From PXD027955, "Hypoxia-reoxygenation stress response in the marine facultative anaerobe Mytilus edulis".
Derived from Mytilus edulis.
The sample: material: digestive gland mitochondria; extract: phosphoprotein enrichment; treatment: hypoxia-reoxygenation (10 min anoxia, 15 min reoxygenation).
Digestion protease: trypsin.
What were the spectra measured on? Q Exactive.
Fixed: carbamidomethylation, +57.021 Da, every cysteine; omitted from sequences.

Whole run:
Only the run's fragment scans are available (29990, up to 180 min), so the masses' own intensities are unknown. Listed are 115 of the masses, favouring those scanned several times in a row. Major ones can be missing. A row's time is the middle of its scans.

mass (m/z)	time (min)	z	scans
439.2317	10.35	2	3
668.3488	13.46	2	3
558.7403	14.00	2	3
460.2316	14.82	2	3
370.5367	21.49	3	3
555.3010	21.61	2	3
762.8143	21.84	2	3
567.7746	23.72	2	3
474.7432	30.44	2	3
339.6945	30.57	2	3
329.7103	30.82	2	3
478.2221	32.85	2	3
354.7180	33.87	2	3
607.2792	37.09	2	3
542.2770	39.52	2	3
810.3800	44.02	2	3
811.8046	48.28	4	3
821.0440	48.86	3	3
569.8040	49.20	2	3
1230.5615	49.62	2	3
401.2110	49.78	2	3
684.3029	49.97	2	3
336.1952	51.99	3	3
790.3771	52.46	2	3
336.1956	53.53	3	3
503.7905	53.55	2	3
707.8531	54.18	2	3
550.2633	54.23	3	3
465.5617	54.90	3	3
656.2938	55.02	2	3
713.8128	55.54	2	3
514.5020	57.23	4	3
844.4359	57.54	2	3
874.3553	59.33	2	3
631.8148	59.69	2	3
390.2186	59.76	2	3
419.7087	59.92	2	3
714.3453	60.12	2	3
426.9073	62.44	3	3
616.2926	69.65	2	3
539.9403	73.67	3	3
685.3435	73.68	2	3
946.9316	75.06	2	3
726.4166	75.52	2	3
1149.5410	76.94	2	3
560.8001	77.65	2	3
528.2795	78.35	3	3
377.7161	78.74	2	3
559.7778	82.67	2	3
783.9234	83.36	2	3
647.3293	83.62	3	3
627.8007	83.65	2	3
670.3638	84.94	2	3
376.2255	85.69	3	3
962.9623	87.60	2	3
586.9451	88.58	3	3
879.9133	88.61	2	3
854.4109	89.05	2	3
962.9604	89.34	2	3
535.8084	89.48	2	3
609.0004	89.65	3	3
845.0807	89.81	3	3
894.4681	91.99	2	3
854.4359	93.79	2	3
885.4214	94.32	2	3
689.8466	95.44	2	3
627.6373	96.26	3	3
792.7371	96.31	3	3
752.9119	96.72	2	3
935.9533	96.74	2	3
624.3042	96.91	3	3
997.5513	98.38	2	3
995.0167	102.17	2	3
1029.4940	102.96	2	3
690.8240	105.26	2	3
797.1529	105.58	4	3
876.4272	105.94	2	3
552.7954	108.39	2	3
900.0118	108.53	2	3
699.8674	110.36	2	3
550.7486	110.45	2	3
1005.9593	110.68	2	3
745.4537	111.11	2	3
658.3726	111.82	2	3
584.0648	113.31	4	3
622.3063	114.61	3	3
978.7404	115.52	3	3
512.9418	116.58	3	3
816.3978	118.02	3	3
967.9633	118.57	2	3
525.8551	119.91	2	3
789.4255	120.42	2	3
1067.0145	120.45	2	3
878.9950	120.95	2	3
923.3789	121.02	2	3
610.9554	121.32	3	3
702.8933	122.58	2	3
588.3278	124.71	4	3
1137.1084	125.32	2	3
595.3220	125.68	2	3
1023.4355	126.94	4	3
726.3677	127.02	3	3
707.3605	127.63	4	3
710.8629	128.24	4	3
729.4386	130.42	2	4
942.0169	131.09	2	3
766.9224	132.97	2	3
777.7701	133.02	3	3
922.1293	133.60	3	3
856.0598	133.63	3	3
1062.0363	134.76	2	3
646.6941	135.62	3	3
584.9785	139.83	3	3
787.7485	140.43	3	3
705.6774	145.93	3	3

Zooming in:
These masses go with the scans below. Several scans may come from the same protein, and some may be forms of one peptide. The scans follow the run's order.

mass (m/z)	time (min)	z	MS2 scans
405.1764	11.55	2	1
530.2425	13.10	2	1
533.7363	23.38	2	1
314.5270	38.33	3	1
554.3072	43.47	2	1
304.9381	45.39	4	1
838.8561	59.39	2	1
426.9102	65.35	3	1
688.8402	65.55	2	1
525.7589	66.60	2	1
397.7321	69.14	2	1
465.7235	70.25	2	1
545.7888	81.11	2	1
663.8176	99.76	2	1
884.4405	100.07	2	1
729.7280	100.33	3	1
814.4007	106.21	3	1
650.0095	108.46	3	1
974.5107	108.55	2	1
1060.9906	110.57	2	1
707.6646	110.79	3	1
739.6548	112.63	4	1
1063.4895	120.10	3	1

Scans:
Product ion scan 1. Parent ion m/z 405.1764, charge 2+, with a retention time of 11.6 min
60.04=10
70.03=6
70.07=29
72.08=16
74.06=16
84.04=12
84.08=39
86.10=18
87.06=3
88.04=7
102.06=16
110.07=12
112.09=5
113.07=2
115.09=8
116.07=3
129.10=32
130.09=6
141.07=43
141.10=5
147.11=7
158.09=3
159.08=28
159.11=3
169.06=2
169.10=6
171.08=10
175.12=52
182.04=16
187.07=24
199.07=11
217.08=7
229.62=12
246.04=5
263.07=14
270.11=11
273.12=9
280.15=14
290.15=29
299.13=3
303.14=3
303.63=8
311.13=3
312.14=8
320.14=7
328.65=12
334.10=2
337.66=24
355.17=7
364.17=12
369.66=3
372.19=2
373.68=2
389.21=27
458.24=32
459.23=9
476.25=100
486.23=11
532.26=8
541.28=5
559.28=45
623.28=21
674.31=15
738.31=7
Interpreted peaks: 60.04 imm(S) | 72.08 imm(V) | 88.04 imm(D) | 112.09 imm(R-17) | 158.09 y1-17 | 159.08 a2 | 169.06 b2-18 | 175.12 y1 | 187.07 b2 | 229.62 y4-18^2+ | 263.07 int DM(ox) | 270.11 b3-64 | 273.12 y2-17 | 280.15 y5-64^2+ | 290.15 y2 | 303.14 y5-18^2+ | 303.63 y5-17^2+ | 312.14 y5^2+ | 334.10 b3 | 337.66 y6-64^2+ | 369.66 y6^2+ | 372.19 y3-17 | 389.21 y3 | 458.24 y4-18 | 476.25 y4 | 559.28 y5-64 | 623.28 y5 | 674.31 y6-64 | 738.31 y6
Possible sequences:
1. ADM(ox)SVDR | 0.99
Source protein: asparagine--tRNA ligase (MEDL_65889, A0A8S3VAZ9)

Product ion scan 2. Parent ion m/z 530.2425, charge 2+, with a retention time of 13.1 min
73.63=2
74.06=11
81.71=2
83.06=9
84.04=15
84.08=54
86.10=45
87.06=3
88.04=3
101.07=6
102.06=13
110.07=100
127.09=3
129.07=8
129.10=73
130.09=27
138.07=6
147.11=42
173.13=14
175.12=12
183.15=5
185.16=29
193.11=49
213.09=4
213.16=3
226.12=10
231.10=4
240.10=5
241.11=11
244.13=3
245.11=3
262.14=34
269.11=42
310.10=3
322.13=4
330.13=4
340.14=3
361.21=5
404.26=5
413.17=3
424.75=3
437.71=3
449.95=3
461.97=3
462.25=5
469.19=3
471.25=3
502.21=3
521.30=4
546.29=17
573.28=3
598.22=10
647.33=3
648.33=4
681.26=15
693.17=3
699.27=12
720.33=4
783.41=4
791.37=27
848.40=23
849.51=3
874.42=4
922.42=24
Interpreted peaks: 74.06 imm(T) | 84.04 imm(E-18) | 84.08 imm(K-17) | 88.04 imm(D) | 102.06 imm(E) | 110.07 imm(H) | 129.10 y1-18 | 130.09 y1-17 | 147.11 y1 | 213.09 int ET-18 | 231.10 int ET | 241.11 a2 | 244.13 y2-18 | 245.11 y2-17 | 262.14 y2 | 269.11 b2 | 322.13 b3-18 | 330.13 int AEE | 340.14 b3 | 361.21 y3 | 462.25 y4 | 469.19 b4 | 573.28 y5-18 | 598.22 b5 | 681.26 b6-18 | 699.27 b6 | 791.37 y7 | 922.42 y8
Possible sequences:
1. HMAEETVDK | 0.99
Source protein: Glycerol-3-phosphate dehydrogenase (MEDL_36895, A0A8S3SQH3)

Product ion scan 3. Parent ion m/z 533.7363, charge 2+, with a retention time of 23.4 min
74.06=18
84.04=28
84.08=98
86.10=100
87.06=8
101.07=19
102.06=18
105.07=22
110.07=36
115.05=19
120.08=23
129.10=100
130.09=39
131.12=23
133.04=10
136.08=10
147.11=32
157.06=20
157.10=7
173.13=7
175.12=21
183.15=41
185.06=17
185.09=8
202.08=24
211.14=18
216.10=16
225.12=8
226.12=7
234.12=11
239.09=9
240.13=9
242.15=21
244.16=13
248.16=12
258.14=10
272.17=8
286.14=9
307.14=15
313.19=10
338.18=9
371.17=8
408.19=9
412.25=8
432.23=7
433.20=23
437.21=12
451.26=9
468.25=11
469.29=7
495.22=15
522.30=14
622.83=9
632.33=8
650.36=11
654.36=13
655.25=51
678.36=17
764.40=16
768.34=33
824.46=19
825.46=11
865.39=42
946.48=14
Interpreted peaks: 74.06 imm(T) | 84.08 imm(K-17) | 86.10 imm(L/I) | 87.06 imm(N) | 129.10 y1-18 | 130.09 y1-17 | 133.04 imm(C(cam)) | 147.11 y1 | 185.06 b2-17 | 202.08 b2 | 307.14 y2 | 371.17 int PLC | 408.19 y3 | 433.20 y7^2+ | 495.22 y4 | 655.25 y5 | 768.34 y6 | 865.39 y7
Possible sequences:
1. SNPLCSTCK | 0.99
Source protein: Band 7 domain-containing protein (MEDL_65999, A0A8S3VE92)

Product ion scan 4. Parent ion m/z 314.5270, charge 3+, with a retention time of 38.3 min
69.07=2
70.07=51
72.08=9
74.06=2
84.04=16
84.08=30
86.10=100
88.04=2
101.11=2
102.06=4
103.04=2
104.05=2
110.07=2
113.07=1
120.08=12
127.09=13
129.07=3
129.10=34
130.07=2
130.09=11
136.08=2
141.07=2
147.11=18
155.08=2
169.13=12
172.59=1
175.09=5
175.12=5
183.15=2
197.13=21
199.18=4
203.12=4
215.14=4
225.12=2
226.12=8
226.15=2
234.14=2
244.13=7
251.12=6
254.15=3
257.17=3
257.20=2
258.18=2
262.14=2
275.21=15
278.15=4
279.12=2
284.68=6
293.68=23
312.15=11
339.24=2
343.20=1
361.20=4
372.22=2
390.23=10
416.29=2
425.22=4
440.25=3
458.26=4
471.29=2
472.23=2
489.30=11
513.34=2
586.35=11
Interpreted peaks: 70.07 imm(P) | 72.08 imm(V) | 74.06 y1^2+ | 84.04 imm(E-18) | 84.08 imm(K-17) | 86.10 imm(L/I) | 88.04 imm(D) | 101.11 imm(K) | 102.06 a1 | 129.10 y1-18 | 130.09 y1-17 | 147.11 y1 | 169.13 int PV-28 | 197.13 int PV | 215.14 a2 | 225.12 b2-18 | 244.13 int DK | 257.20 y2-18 | 258.18 y2-17 | 275.21 y2 | 284.68 y5-18^2+ | 293.68 y5^2+ | 312.15 int PVD | 343.20 int VDK | 372.22 y3-18 | 390.23 y3 | 440.25 int PVDK | 471.29 y4-18 | 489.30 y4 | 586.35 y5
Possible sequences:
1. ELLPVDKK | 0.99
Source protein: E1.1.1.30 (MEDL_68678, A0A8S3VJH1)

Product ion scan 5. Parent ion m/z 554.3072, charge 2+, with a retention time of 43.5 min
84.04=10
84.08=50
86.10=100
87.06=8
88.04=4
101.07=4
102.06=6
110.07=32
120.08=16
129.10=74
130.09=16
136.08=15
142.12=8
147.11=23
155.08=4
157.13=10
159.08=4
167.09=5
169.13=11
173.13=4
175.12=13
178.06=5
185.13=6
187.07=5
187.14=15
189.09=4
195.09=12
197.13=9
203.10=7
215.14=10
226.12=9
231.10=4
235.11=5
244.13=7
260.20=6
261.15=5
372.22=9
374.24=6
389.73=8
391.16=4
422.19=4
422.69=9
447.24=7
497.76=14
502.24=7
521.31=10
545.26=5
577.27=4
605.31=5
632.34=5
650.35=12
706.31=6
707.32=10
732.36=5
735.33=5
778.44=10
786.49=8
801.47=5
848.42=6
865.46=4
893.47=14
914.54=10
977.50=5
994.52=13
Interpreted peaks: 84.04 imm(E-18) | 84.08 imm(K-17) | 86.10 imm(L/I) | 87.06 imm(N) | 88.04 imm(D) | 102.06 imm(E) | 120.08 imm(F) | 129.10 y1-18 | 130.09 y1-17 | 147.11 y1 | 187.14 a2 | 197.13 b2-18 | 215.14 b2 | 244.13 int DK | 260.20 y2 | 261.15 y4^2+ | 374.24 y3 | 389.73 y6^2+ | 391.16 int EFN | 447.24 y7^2+ | 497.76 y8^2+ | 521.31 y4 | 632.34 y5-18 | 650.35 y5 | 778.44 y6 | 848.42 b7 | 893.47 y7 | 977.50 y8-17 | 994.52 y8
Possible sequences:
1. ITDKEFNIK | 0.99
Source protein: Glycerol-3-phosphate dehydrogenase (MEDL_36895, A0A8S3SQH3)

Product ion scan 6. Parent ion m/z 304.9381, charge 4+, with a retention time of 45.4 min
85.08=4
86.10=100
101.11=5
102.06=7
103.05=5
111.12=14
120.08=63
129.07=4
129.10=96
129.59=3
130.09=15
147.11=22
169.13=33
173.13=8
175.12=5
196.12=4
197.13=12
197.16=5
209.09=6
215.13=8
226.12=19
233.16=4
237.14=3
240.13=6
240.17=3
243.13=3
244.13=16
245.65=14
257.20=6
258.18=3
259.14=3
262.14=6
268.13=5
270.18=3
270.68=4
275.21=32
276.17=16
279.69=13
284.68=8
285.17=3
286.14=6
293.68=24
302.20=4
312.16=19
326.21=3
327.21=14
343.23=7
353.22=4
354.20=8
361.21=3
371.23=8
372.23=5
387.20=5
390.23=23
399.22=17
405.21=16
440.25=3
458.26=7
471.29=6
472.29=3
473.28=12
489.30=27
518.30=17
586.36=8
Against scan 4, this peptide measures about 275.16 Da heavier. Recurring here: scan 4's y1, y2, y3, y4, y5 and y5^2+.
Interpreted peaks: 86.10 imm(L/I) | 101.11 imm(K) | 102.06 imm(E) | 120.08 imm(F) | 129.10 y1-18 | 129.59 y2-17^2+ | 130.09 y1-17 | 147.11 y1 | 169.13 int PV-28 | 196.12 y5^3+ | 197.13 int PV | 243.13 int EL | 244.13 int DK | 257.20 y2-18 | 258.18 y2-17 | 259.14 b2-17 | 275.21 y2 | 276.17 b2 | 284.68 y5-18^2+ | 293.68 y5^2+ | 312.16 int PVD | 353.22 int KEL-18 | 371.23 int KEL | 372.23 y3-18 | 387.20 b3-18 | 390.23 y3 | 405.21 b3 | 440.25 int PVDK | 471.29 y4-18 | 489.30 y4 | 518.30 b4 | 586.36 y5
Possible sequences:
1. FKELLPVDKK | 0.99
Source protein: E1.1.1.30 (MEDL_68678, A0A8S3VJH1)

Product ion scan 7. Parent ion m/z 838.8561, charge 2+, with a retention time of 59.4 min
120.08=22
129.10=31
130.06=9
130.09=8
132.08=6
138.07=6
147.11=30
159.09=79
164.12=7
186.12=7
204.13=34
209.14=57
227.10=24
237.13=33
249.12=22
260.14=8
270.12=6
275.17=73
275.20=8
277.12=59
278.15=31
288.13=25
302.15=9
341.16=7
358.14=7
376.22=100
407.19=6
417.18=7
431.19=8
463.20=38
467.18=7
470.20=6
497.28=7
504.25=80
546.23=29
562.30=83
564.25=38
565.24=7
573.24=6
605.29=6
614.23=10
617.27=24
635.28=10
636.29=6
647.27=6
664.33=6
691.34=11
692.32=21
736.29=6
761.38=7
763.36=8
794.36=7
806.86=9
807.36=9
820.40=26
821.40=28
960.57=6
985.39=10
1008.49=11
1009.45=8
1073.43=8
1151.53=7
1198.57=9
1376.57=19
Interpreted peaks: 129.10 y1-18 | 130.09 y1-17 | 147.11 y1 | 159.09 imm(W) | 209.14 a2 | 237.13 b2 | 260.14 y2-18 | 278.15 y2 | 358.14 int PEM | 407.19 y3 | 467.18 b4 | 504.25 y4 | 605.29 y5 | 614.23 b5 | 692.32 y6 | 763.36 y7 | 985.39 b8 | 1376.57 y12-64
Possible sequences:
1. HVDDM(ox)WNASTPEMK | 0.99
Source protein: E1.1.1.30 (MEDL_68678, A0A8S3VJH1)

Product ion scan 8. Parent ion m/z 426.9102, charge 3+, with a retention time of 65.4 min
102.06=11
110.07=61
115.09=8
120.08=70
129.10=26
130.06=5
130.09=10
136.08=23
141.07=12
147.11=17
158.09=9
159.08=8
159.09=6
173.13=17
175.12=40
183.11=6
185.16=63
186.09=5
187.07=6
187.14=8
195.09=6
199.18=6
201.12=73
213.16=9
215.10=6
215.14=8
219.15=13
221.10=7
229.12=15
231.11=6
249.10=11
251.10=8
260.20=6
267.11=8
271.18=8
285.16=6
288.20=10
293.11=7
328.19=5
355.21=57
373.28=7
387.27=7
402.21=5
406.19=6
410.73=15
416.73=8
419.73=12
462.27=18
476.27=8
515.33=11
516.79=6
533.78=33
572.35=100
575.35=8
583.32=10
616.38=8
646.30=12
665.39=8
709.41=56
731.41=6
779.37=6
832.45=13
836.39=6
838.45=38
Interpreted peaks: 102.06 imm(E) | 110.07 imm(H) | 158.09 y1-17 | 175.12 y1 | 185.16 a2 | 186.09 int GQ | 195.09 int HG | 201.12 int DI-28 | 213.16 b2 | 215.10 int VD | 229.12 int DI | 249.10 int EH-18 | 267.11 int EH | 271.18 y2-17 | 288.20 y2 | 328.19 b3 | 355.21 y6^2+ | 387.27 y3 | 410.73 y7-18^2+ | 419.73 y7^2+ | 476.27 y8^2+ | 515.33 y4 | 533.78 y9^2+ | 572.35 y5 | 583.32 y10^2+ | 709.41 y6 | 838.45 y7
Possible sequences:
1. LVDIEHGQVLR | 0.75

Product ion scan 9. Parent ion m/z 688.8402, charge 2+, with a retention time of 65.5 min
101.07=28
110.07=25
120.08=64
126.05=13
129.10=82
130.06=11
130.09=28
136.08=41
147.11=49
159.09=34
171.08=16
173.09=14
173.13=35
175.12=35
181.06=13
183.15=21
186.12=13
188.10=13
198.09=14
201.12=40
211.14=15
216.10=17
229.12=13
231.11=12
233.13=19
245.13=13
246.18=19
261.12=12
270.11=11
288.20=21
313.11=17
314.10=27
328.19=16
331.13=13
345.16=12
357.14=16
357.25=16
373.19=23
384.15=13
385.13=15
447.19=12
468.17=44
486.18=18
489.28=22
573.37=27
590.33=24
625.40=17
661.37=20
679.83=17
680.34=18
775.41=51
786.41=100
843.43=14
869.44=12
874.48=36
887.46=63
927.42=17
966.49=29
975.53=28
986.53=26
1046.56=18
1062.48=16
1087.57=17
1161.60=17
Interpreted peaks: 101.07 a1 | 129.10 y1-18 | 130.09 y1-17 | 147.11 y1 | 159.09 imm(W) | 188.10 a2 | 198.09 b2-18 | 216.10 b2 | 246.18 y2 | 313.11 b3-18 | 314.10 b3-17 | 331.13 b3 | 345.16 int TGW | 384.15 b4-18 | 385.13 b4-17 | 486.18 b5-17 | 489.28 y4 | 590.33 y5 | 661.37 y6 | 679.83 parent-18^2+ | 680.34 parent-17^2+ | 775.41 y7 | 874.48 y8 | 927.42 b10-18 | 975.53 y9 | 1046.56 y10 | 1161.60 y11
Possible sequences:
1. QSDATVNATGWVK | 0.90
Source protein: asparagine--tRNA ligase (MEDL_65889, A0A8S3VAZ9)
Probable co-eluting peptide: AAFTVTPGSEQIR, charge 2, m/z 688.86; its peaks: 175.12 y1 | 288.20 y2 | 786.41 y7 | 887.46 y8 | 986.53 y9 | 1087.57 y10

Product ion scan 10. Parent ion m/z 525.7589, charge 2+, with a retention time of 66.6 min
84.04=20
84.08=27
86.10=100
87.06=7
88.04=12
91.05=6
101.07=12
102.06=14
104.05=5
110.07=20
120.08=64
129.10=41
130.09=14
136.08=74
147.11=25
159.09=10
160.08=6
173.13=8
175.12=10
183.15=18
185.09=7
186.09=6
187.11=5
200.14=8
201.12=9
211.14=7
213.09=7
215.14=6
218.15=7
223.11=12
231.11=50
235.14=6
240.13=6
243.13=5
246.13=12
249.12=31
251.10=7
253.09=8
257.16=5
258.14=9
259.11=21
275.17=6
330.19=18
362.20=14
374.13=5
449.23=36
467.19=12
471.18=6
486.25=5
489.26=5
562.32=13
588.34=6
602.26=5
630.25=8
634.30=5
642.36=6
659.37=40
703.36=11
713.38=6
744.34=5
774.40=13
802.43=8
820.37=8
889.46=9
Interpreted peaks: 84.04 imm(E-18) | 84.08 imm(K-17) | 86.10 imm(L/I) | 88.04 imm(D) | 101.07 imm(Q) | 102.06 a1 | 120.08 imm(F) | 129.10 y1-18 | 130.09 y1-17 | 147.11 y1 | 173.13 int LS-28 | 183.15 int PL-28 | 185.09 int DP-28 | 201.12 int LS | 211.14 int PL | 213.09 int DP | 249.12 a2 | 257.16 y2-18 | 258.14 y2-17 | 259.11 b2-18 | 275.17 y2 | 330.19 y6^2+ | 362.20 y3 | 374.13 b3-18 | 449.23 y4 | 471.18 b4-18 | 562.32 y5 | 659.37 y6 | 774.40 y7
Possible sequences:
1. EFDPLSSQK | 0.99
Source protein: TFG (MEDL_26439, A0A8S3RUU2)

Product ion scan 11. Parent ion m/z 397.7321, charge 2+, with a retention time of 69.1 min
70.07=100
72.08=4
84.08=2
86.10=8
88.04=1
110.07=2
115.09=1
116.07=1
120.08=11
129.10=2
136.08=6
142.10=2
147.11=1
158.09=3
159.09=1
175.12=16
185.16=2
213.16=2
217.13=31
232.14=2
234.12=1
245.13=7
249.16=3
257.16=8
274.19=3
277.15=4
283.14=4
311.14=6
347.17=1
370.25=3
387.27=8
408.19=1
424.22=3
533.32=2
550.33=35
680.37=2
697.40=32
Interpreted peaks: no ion series assigned
Possible sequences: unassigned

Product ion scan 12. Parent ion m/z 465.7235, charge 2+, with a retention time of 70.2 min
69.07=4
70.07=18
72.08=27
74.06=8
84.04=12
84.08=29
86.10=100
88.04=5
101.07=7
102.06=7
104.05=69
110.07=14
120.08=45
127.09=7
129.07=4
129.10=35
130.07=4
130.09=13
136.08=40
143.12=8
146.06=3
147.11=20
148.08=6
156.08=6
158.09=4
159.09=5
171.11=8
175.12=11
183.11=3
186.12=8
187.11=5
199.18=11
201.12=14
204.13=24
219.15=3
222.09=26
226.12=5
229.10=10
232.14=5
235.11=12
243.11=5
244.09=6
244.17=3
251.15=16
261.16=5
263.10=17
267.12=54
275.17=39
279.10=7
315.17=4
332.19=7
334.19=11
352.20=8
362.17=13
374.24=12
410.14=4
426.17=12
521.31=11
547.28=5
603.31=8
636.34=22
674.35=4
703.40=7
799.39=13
Interpreted peaks: 72.08 imm(V) | 84.08 imm(K-17) | 88.04 imm(D) | 101.07 int AG-28 | 104.05 imm(M) | 120.08 imm(F) | 129.07 int AG | 129.10 y1-18 | 130.09 y1-17 | 136.08 imm(Y) | 143.12 int VA-28 | 147.11 y1 | 171.11 int VA | 186.12 y2-18 | 187.11 y2-17 | 204.13 y2 | 235.11 int DF-28 | 261.16 y5^2+ | 263.10 int DF | 267.12 a2 | 275.17 y3 | 279.10 int YD | 362.17 int DFV | 374.24 y4 | 410.14 b3 | 426.17 int YDF | 521.31 y5 | 636.34 y6 | 799.39 y7
Possible sequences:
1. MYDFVAGK | 0.99
Source protein: Glycerol-3-phosphate dehydrogenase (MEDL_36895, A0A8S3SQH3)

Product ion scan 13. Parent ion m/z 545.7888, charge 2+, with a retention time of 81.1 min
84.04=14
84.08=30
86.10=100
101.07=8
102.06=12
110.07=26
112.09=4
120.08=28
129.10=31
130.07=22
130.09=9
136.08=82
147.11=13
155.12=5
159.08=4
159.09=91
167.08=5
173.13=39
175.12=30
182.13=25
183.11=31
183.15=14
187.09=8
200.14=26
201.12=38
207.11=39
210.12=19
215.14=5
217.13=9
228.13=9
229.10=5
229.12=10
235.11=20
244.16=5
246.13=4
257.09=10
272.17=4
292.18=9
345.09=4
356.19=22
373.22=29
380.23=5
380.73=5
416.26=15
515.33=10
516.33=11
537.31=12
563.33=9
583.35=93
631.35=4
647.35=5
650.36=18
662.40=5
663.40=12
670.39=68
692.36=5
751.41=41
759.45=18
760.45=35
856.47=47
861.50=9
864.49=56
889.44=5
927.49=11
Interpreted peaks: 86.10 imm(L/I) | 112.09 imm(R-17) | 136.08 imm(Y) | 159.09 imm(W) | 175.12 y1 | 207.11 a2 | 235.11 b2 | 292.18 y5^2+ | 356.19 y3-17 | 373.22 y3 | 583.35 y5 | 670.39 y6 | 856.47 y7
Possible sequences:
1. YAWSPLPTR | 0.99
Source protein: Glycerol-3-phosphate dehydrogenase (MEDL_36895, A0A8S3SQH3)

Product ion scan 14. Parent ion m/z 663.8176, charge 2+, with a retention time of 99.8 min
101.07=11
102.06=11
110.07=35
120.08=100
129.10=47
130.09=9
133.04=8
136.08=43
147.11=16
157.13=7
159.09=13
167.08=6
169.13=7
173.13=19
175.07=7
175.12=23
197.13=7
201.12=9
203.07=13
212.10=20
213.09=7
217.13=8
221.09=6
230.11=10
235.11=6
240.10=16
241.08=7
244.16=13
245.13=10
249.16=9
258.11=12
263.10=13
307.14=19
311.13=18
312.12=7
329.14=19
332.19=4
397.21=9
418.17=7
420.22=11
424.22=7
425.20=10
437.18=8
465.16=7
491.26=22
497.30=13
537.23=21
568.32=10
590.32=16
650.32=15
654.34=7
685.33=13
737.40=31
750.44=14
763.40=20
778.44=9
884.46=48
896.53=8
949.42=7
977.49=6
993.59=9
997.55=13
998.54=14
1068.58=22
Interpreted peaks: 102.06 imm(E) | 120.08 imm(F) | 129.10 y1-18 | 130.09 y1-17 | 133.04 imm(C(cam)) | 147.11 y1 | 175.07 a2 | 203.07 b2 | 307.14 y2 | 418.17 y3-18 | 465.16 b4 | 537.23 y4 | 650.32 y5 | 763.40 y6 | 977.49 y8
Possible sequences:
1. SDFDVLITECK | 0.99
Source protein: Brain tumor protein (MEDL_20359, A0A8S3RGT3)

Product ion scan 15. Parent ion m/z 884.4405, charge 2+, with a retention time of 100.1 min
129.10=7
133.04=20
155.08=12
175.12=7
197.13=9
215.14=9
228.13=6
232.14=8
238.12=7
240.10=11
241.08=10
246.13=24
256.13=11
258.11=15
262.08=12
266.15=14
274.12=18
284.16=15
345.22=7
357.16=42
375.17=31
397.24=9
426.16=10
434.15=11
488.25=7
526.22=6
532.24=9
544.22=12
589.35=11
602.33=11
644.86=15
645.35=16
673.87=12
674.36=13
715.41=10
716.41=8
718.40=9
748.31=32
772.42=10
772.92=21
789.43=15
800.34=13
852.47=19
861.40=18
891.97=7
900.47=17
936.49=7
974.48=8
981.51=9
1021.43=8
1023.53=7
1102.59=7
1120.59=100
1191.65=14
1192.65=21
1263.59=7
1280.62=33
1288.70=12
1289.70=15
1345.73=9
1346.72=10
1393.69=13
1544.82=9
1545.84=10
Interpreted peaks: no ion series assigned
Possible sequences: unknown

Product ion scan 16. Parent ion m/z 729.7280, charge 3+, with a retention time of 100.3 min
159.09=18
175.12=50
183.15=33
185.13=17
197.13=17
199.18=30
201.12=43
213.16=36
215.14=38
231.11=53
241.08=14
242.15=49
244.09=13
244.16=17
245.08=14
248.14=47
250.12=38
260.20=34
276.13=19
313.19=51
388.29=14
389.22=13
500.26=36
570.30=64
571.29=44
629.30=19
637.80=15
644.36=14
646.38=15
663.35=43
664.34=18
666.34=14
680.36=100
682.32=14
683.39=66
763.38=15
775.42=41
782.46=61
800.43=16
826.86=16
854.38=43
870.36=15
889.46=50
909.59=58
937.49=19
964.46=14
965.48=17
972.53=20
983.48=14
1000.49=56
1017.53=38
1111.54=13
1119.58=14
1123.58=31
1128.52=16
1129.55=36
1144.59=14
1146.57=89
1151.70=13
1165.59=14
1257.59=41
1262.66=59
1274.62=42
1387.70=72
Interpreted peaks: 185.13 int AL | 213.16 int LV | 242.15 int IQ | 244.09 int NE | 248.14 a2 | 260.20 y2 | 276.13 b2 | 313.19 int IQA | 388.29 y3 | 389.22 b3 | 570.30 b5-18 | 571.29 b5-17 | 629.30 y10-17^2+ | 646.38 y5 | 683.39 b6-18 | 775.42 y6 | 782.46 b7-18 | 800.43 y13^2+ | 889.46 y7 | 1000.49 y8-17 | 1017.53 y8 | 1146.57 y9 | 1257.59 y10-17 | 1274.62 y10 | 1387.70 y11
Possible sequences:
1. QFIQALVLQEQNEEEKLK | 0.99
Source protein: Band 7 domain-containing protein (MEDL_65999, A0A8S3VE92)

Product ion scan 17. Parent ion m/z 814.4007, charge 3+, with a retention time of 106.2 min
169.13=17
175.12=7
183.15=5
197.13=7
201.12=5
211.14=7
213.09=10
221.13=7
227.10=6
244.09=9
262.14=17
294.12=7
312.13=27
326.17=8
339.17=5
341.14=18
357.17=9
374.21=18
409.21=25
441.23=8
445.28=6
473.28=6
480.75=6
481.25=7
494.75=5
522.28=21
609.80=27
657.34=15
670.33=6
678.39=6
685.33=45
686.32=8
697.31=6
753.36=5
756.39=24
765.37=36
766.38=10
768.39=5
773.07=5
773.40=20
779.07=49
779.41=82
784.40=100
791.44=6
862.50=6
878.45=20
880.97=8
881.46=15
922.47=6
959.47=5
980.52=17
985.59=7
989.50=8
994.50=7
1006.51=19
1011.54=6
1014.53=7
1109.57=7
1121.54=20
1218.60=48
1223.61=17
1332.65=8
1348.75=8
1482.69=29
Interpreted peaks: 169.13 int VP-28 | 183.15 int PI-28 | 197.13 int VP | 211.14 int PI | 213.09 int PD | 244.09 int EN | 262.14 y2 | 294.12 b3-18 | 312.13 b3 | 326.17 y5^2+ | 341.14 int ENP | 357.17 int DQI | 374.21 int PIY | 409.21 y3 | 441.23 b8^2+ | 473.28 int PIYV | 522.28 b5 | 609.80 y10^2+ | 657.34 a6 | 685.33 b6 | 697.31 int PDQINE | 765.37 y6 | 766.38 b7-18 | 784.40 b7 | 878.45 y7 | 881.46 b8 | 980.52 b9 | 989.50 y8-17 | 1006.51 y8 | 1109.57 b10 | 1121.54 y9 | 1218.60 y10 | 1223.61 b11 | 1332.65 y11
Possible sequences:
1. SSHPIYVPVENPDQINEIFDK | 0.99
Source protein: Aminopeptidase Ey,Puromycin-sensitive aminopeptidase-like protein,Aminopeptidase N (MEDL_624, A0A8S3PQB5)

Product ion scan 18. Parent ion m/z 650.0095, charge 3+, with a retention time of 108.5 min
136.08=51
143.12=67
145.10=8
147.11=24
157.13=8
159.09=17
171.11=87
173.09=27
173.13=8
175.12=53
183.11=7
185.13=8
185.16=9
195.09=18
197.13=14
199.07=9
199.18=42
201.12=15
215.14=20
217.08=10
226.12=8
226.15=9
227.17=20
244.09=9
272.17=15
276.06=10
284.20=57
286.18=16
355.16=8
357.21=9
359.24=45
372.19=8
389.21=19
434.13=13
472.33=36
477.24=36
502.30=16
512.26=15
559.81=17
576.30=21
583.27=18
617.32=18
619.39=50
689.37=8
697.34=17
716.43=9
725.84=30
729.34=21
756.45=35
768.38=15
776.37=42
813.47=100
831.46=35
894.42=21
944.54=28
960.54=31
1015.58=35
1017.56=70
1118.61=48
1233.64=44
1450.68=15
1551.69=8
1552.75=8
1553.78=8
Interpreted peaks: 143.12 a2 | 157.13 int IA-28 | 171.11 b2 | 175.12 y1 | 185.13 int IA | 195.09 int GH | 197.13 int IT-18 | 199.07 int DT-18 | 199.18 int LI-28 | 215.14 int IT | 217.08 int DT | 227.17 int LI | 276.06 int CD | 284.20 b3 | 359.24 y3 | 434.13 int TGCD | 472.33 y4 | 559.81 y10^2+ | 617.32 y11^2+ | 619.39 y5 | 697.34 y12^2+ | 725.84 y13^2+ | 756.45 y6 | 776.37 y14^2+ | 813.47 y7 | 960.54 y8 | 1017.56 y9 | 1118.61 y10 | 1233.64 y11 | 1450.68 y13
Possible sequences:
1. AVLITGCDTGFGHFIAIR | 0.99
Source protein: E1.1.1.30 (MEDL_68678, A0A8S3VJH1)
Probable co-eluting peptide: TAIAIDTIINQK, charge 2, m/z 650.87; its peaks: 147.11 y1 | 173.09 b2 | 286.18 b3 | 357.21 b4 | 389.21 y3 | 502.30 y4 | 716.43 y6 | 831.46 y7 | 944.54 y8 | 1015.58 y9

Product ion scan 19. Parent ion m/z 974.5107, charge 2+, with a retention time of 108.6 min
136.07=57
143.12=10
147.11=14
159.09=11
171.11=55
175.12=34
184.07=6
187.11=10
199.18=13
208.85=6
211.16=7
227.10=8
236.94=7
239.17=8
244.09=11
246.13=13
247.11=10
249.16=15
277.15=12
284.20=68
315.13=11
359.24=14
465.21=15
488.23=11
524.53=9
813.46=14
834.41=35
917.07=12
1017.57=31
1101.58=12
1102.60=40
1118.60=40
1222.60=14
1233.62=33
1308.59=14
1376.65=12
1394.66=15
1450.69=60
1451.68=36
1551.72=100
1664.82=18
Same neutral mass as scan 18, in a different charge state and at about the same time. The peaks in common include that scan's b3, y1, y3, y7, y9, y10, y11 and y13.
Interpreted peaks: 143.12 a2 | 171.11 b2 | 175.12 y1 | 284.20 b3 | 359.24 y3 | 813.46 y7 | 1017.57 y9 | 1101.58 y10-17 | 1118.60 y10 | 1233.62 y11 | 1376.65 y12-17 | 1450.69 y13 | 1551.72 y14 | 1664.82 y15
Possible sequences:
1. AVLITGCDTGFGHFIAIR | 0.99
Source protein: E1.1.1.30 (MEDL_68678, A0A8S3VJH1)

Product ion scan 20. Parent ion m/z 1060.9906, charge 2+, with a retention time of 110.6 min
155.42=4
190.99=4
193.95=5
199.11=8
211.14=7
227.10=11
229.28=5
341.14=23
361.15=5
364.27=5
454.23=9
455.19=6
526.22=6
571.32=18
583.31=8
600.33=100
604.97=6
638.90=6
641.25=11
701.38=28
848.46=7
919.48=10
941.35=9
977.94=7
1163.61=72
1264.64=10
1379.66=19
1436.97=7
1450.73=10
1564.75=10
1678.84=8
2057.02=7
Interpreted peaks: 199.11 int TP | 227.10 int PE | 341.14 int PEN | 454.23 int PENI | 455.19 int PENN | 526.22 int PENNA | 583.31 y5-17 | 600.33 y5 | 641.25 int PENNAD | 701.38 y6 | 848.46 y7 | 919.48 y8 | 941.35 b9-17 | 1163.61 y10 | 1264.64 y11 | 1379.66 y12 | 1450.73 y13 | 1564.75 y14
Possible sequences:
1. DTPENNADTPFAFTPENIK | 0.99
Source protein: NDUFV2 (MEDL_39194, A0A8S3T3R2)

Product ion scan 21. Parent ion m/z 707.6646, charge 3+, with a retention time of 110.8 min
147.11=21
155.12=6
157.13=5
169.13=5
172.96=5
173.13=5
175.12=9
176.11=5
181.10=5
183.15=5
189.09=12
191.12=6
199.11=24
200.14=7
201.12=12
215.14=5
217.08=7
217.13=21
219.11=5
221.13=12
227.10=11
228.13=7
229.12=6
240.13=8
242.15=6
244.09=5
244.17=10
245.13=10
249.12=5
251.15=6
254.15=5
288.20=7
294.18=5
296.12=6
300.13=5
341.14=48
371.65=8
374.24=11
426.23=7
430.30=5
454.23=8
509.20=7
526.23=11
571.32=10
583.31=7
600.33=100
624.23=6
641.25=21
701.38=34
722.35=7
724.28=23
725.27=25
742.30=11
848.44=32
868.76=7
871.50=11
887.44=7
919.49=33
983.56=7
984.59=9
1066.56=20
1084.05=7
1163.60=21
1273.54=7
Same neutral mass as scan 20, in a different charge state and at about the same time. Shared peaks include scan 20's y5, y6, y7, y8 and y10.
Interpreted peaks: 147.11 y1 | 181.10 int TP-18 | 189.09 a2 | 191.12 int FA-28 | 199.11 int TP | 200.14 int NI-28 | 217.08 b2 | 217.13 int PF-28 | 219.11 int FA | 221.13 int FT-28 | 227.10 int PE | 228.13 int NI | 244.09 int EN | 245.13 int PF | 249.12 int FT | 296.12 b3-18 | 341.14 int PEN | 374.24 y3 | 454.23 int PENI | 526.23 int PENNA | 583.31 y5-17 | 600.33 y5 | 641.25 int PENNAD | 701.38 y6 | 724.28 b7-18 | 725.27 b7-17 | 742.30 b7 | 848.44 y7 | 919.49 y8 | 1066.56 y9 | 1163.60 y10
Possible sequences:
1. DTPENNADTPFAFTPENIK | 0.99
Source protein: NDUFV2 (MEDL_39194, A0A8S3T3R2)

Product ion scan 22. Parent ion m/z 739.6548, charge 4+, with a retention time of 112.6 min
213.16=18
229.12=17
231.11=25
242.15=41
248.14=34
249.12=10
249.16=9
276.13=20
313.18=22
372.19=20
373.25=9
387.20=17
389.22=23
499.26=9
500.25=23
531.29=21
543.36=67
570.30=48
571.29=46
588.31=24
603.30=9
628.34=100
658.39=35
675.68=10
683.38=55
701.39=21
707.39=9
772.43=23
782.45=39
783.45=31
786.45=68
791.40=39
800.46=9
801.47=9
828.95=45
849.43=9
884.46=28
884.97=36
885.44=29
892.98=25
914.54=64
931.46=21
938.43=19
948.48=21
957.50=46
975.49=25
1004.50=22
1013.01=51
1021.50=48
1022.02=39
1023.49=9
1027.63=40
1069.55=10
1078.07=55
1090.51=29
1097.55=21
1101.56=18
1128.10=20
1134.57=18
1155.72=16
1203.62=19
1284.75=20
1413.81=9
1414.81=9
Interpreted peaks: 213.16 int LV | 242.15 int IQ | 248.14 a2 | 276.13 b2 | 313.18 int IQA | 372.19 b3-17 | 373.25 y3 | 389.22 b3 | 499.26 b4-18 | 500.25 b4-17 | 543.36 y5 | 570.30 b5-18 | 571.29 b5-17 | 588.31 b5 | 658.39 y6 | 683.38 b6-18 | 701.39 b6 | 707.39 y12^2+ | 782.45 b7-18 | 783.45 b7-17 | 786.45 y7 | 800.46 b7 | 828.95 y14^2+ | 884.46 y15-17^2+ | 884.97 y15-17^2+ M+1 | 892.98 y15^2+ | 914.54 y8 | 948.48 y16-18^2+ | 957.50 y16^2+ | 1013.01 y17-17^2+ | 1027.63 y9 | 1069.55 y18-17^2+ | 1078.07 y18^2+ | 1155.72 y10 | 1284.75 y11 | 1413.81 y12 | 1414.81 y12 M+1
Possible sequences:
1. QFIQALVLQEQNEEEKLKQDAVVVR picked at isotope +1 | 0.98
Source protein: Band 7 domain-containing protein (MEDL_65999, A0A8S3VE92)

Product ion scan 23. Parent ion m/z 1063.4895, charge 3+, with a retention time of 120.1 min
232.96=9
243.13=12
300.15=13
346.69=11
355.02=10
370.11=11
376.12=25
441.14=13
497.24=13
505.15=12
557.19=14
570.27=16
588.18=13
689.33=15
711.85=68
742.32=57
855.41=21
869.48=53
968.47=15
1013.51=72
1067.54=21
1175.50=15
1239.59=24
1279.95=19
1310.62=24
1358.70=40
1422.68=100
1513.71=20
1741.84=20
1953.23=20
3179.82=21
Interpreted peaks: 557.19 b5-17 | 570.27 y5 | 742.32 y7 | 855.41 y8 | 968.47 y9 | 1067.54 y10 | 1239.59 y12 | 1310.62 y13
Possible sequences:
1. IGCENITNYPN(deam)GIDISDAGDVLIGDSHGNR picked at isotope +1 | 0.35
2. IGCENITN(deam)YPNGIDISDAGDVLIGDSHGNR picked at isotope +1 | 0.10
3. IGCEN(deam)ITNYPNGIDISDAGDVLIGDSHGNR picked at isotope +1 | 0.10
Source protein: Brain tumor protein (MEDL_20359, A0A8S3RGT3), if the peptide is right

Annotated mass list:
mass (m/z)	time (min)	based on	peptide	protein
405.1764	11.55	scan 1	ADM(ox)SVDR	asparagine--tRNA ligase (A0A8S3VAZ9)
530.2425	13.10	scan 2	HMAEETVDK	Glycerol-3-phosphate dehydrogenase (A0A8S3SQH3)
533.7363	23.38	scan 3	SNPLCSTCK	Band 7 domain-containing protein (A0A8S3VE92)
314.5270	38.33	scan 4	ELLPVDKK	E1.1.1.30 (A0A8S3VJH1)
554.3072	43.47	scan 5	ITDKEFNIK	Glycerol-3-phosphate dehydrogenase (A0A8S3SQH3)
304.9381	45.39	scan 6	FKELLPVDKK	E1.1.1.30 (A0A8S3VJH1)
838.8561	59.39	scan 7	HVDDM(ox)WNASTPEMK	E1.1.1.30 (A0A8S3VJH1)
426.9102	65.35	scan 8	LVDIEHGQVLR (uncertain)	-
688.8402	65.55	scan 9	QSDATVNATGWVK	asparagine--tRNA ligase (A0A8S3VAZ9)
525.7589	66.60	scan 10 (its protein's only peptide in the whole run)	EFDPLSSQK	TFG (A0A8S3RUU2) (rests on one peptide)
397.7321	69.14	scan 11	unknown	-
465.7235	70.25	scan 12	MYDFVAGK	Glycerol-3-phosphate dehydrogenase (A0A8S3SQH3)
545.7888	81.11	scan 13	YAWSPLPTR	Glycerol-3-phosphate dehydrogenase (A0A8S3SQH3)
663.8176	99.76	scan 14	SDFDVLITECK	Brain tumor protein (A0A8S3RGT3)
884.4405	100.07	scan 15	unknown	-
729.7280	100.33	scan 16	QFIQALVLQEQNEEEKLK	Band 7 domain-containing protein (A0A8S3VE92)
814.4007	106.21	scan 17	SSHPIYVPVENPDQINEIFDK	Aminopeptidase Ey,Puromycin-sensitive aminopeptidase-like protein,Aminopeptidase N (A0A8S3PQB5)
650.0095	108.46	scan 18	AVLITGCDTGFGHFIAIR	E1.1.1.30 (A0A8S3VJH1)
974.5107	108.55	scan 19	AVLITGCDTGFGHFIAIR	E1.1.1.30 (A0A8S3VJH1)
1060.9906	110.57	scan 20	DTPENNADTPFAFTPENIK	NDUFV2 (A0A8S3T3R2)
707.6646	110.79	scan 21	DTPENNADTPFAFTPENIK	NDUFV2 (A0A8S3T3R2)
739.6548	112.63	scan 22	QFIQALVLQEQNEEEKLKQDAVVVR picked at isotope +1	Band 7 domain-containing protein (A0A8S3VE92)
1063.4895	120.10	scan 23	IGCENITNYPN(deam)GIDISDAGDVLIGDSHGNR picked at isotope +1 (only a guess)	Brain tumor protein (A0A8S3RGT3), if the peptide is right

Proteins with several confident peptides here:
- Scans 1 and 9: 2 peptides of asparagine--tRNA ligase (MEDL_65889, A0A8S3VAZ9). These scans cover residues 38-50 and 254-260 of its 403 residues.
- Scans 2, 5, 12 and 13: 4 peptides of Glycerol-3-phosphate dehydrogenase (MEDL_36895, A0A8S3SQH3). These scans cover residues 108-116, 232-239, 326-334 and 516-524 of its 595 residues.
- Scans 3, 16 and 22: 3 peptides of Band 7 domain-containing protein (MEDL_65999, A0A8S3VE92). These scans cover residues 247-255 and 286-310 of its 410 residues.
- Scans 4, 6, 7, 18 and 19: 4 peptides of E1.1.1.30 (MEDL_68678, A0A8S3VJH1). These scans cover residues 50-77 and 256-269 of its 366 residues.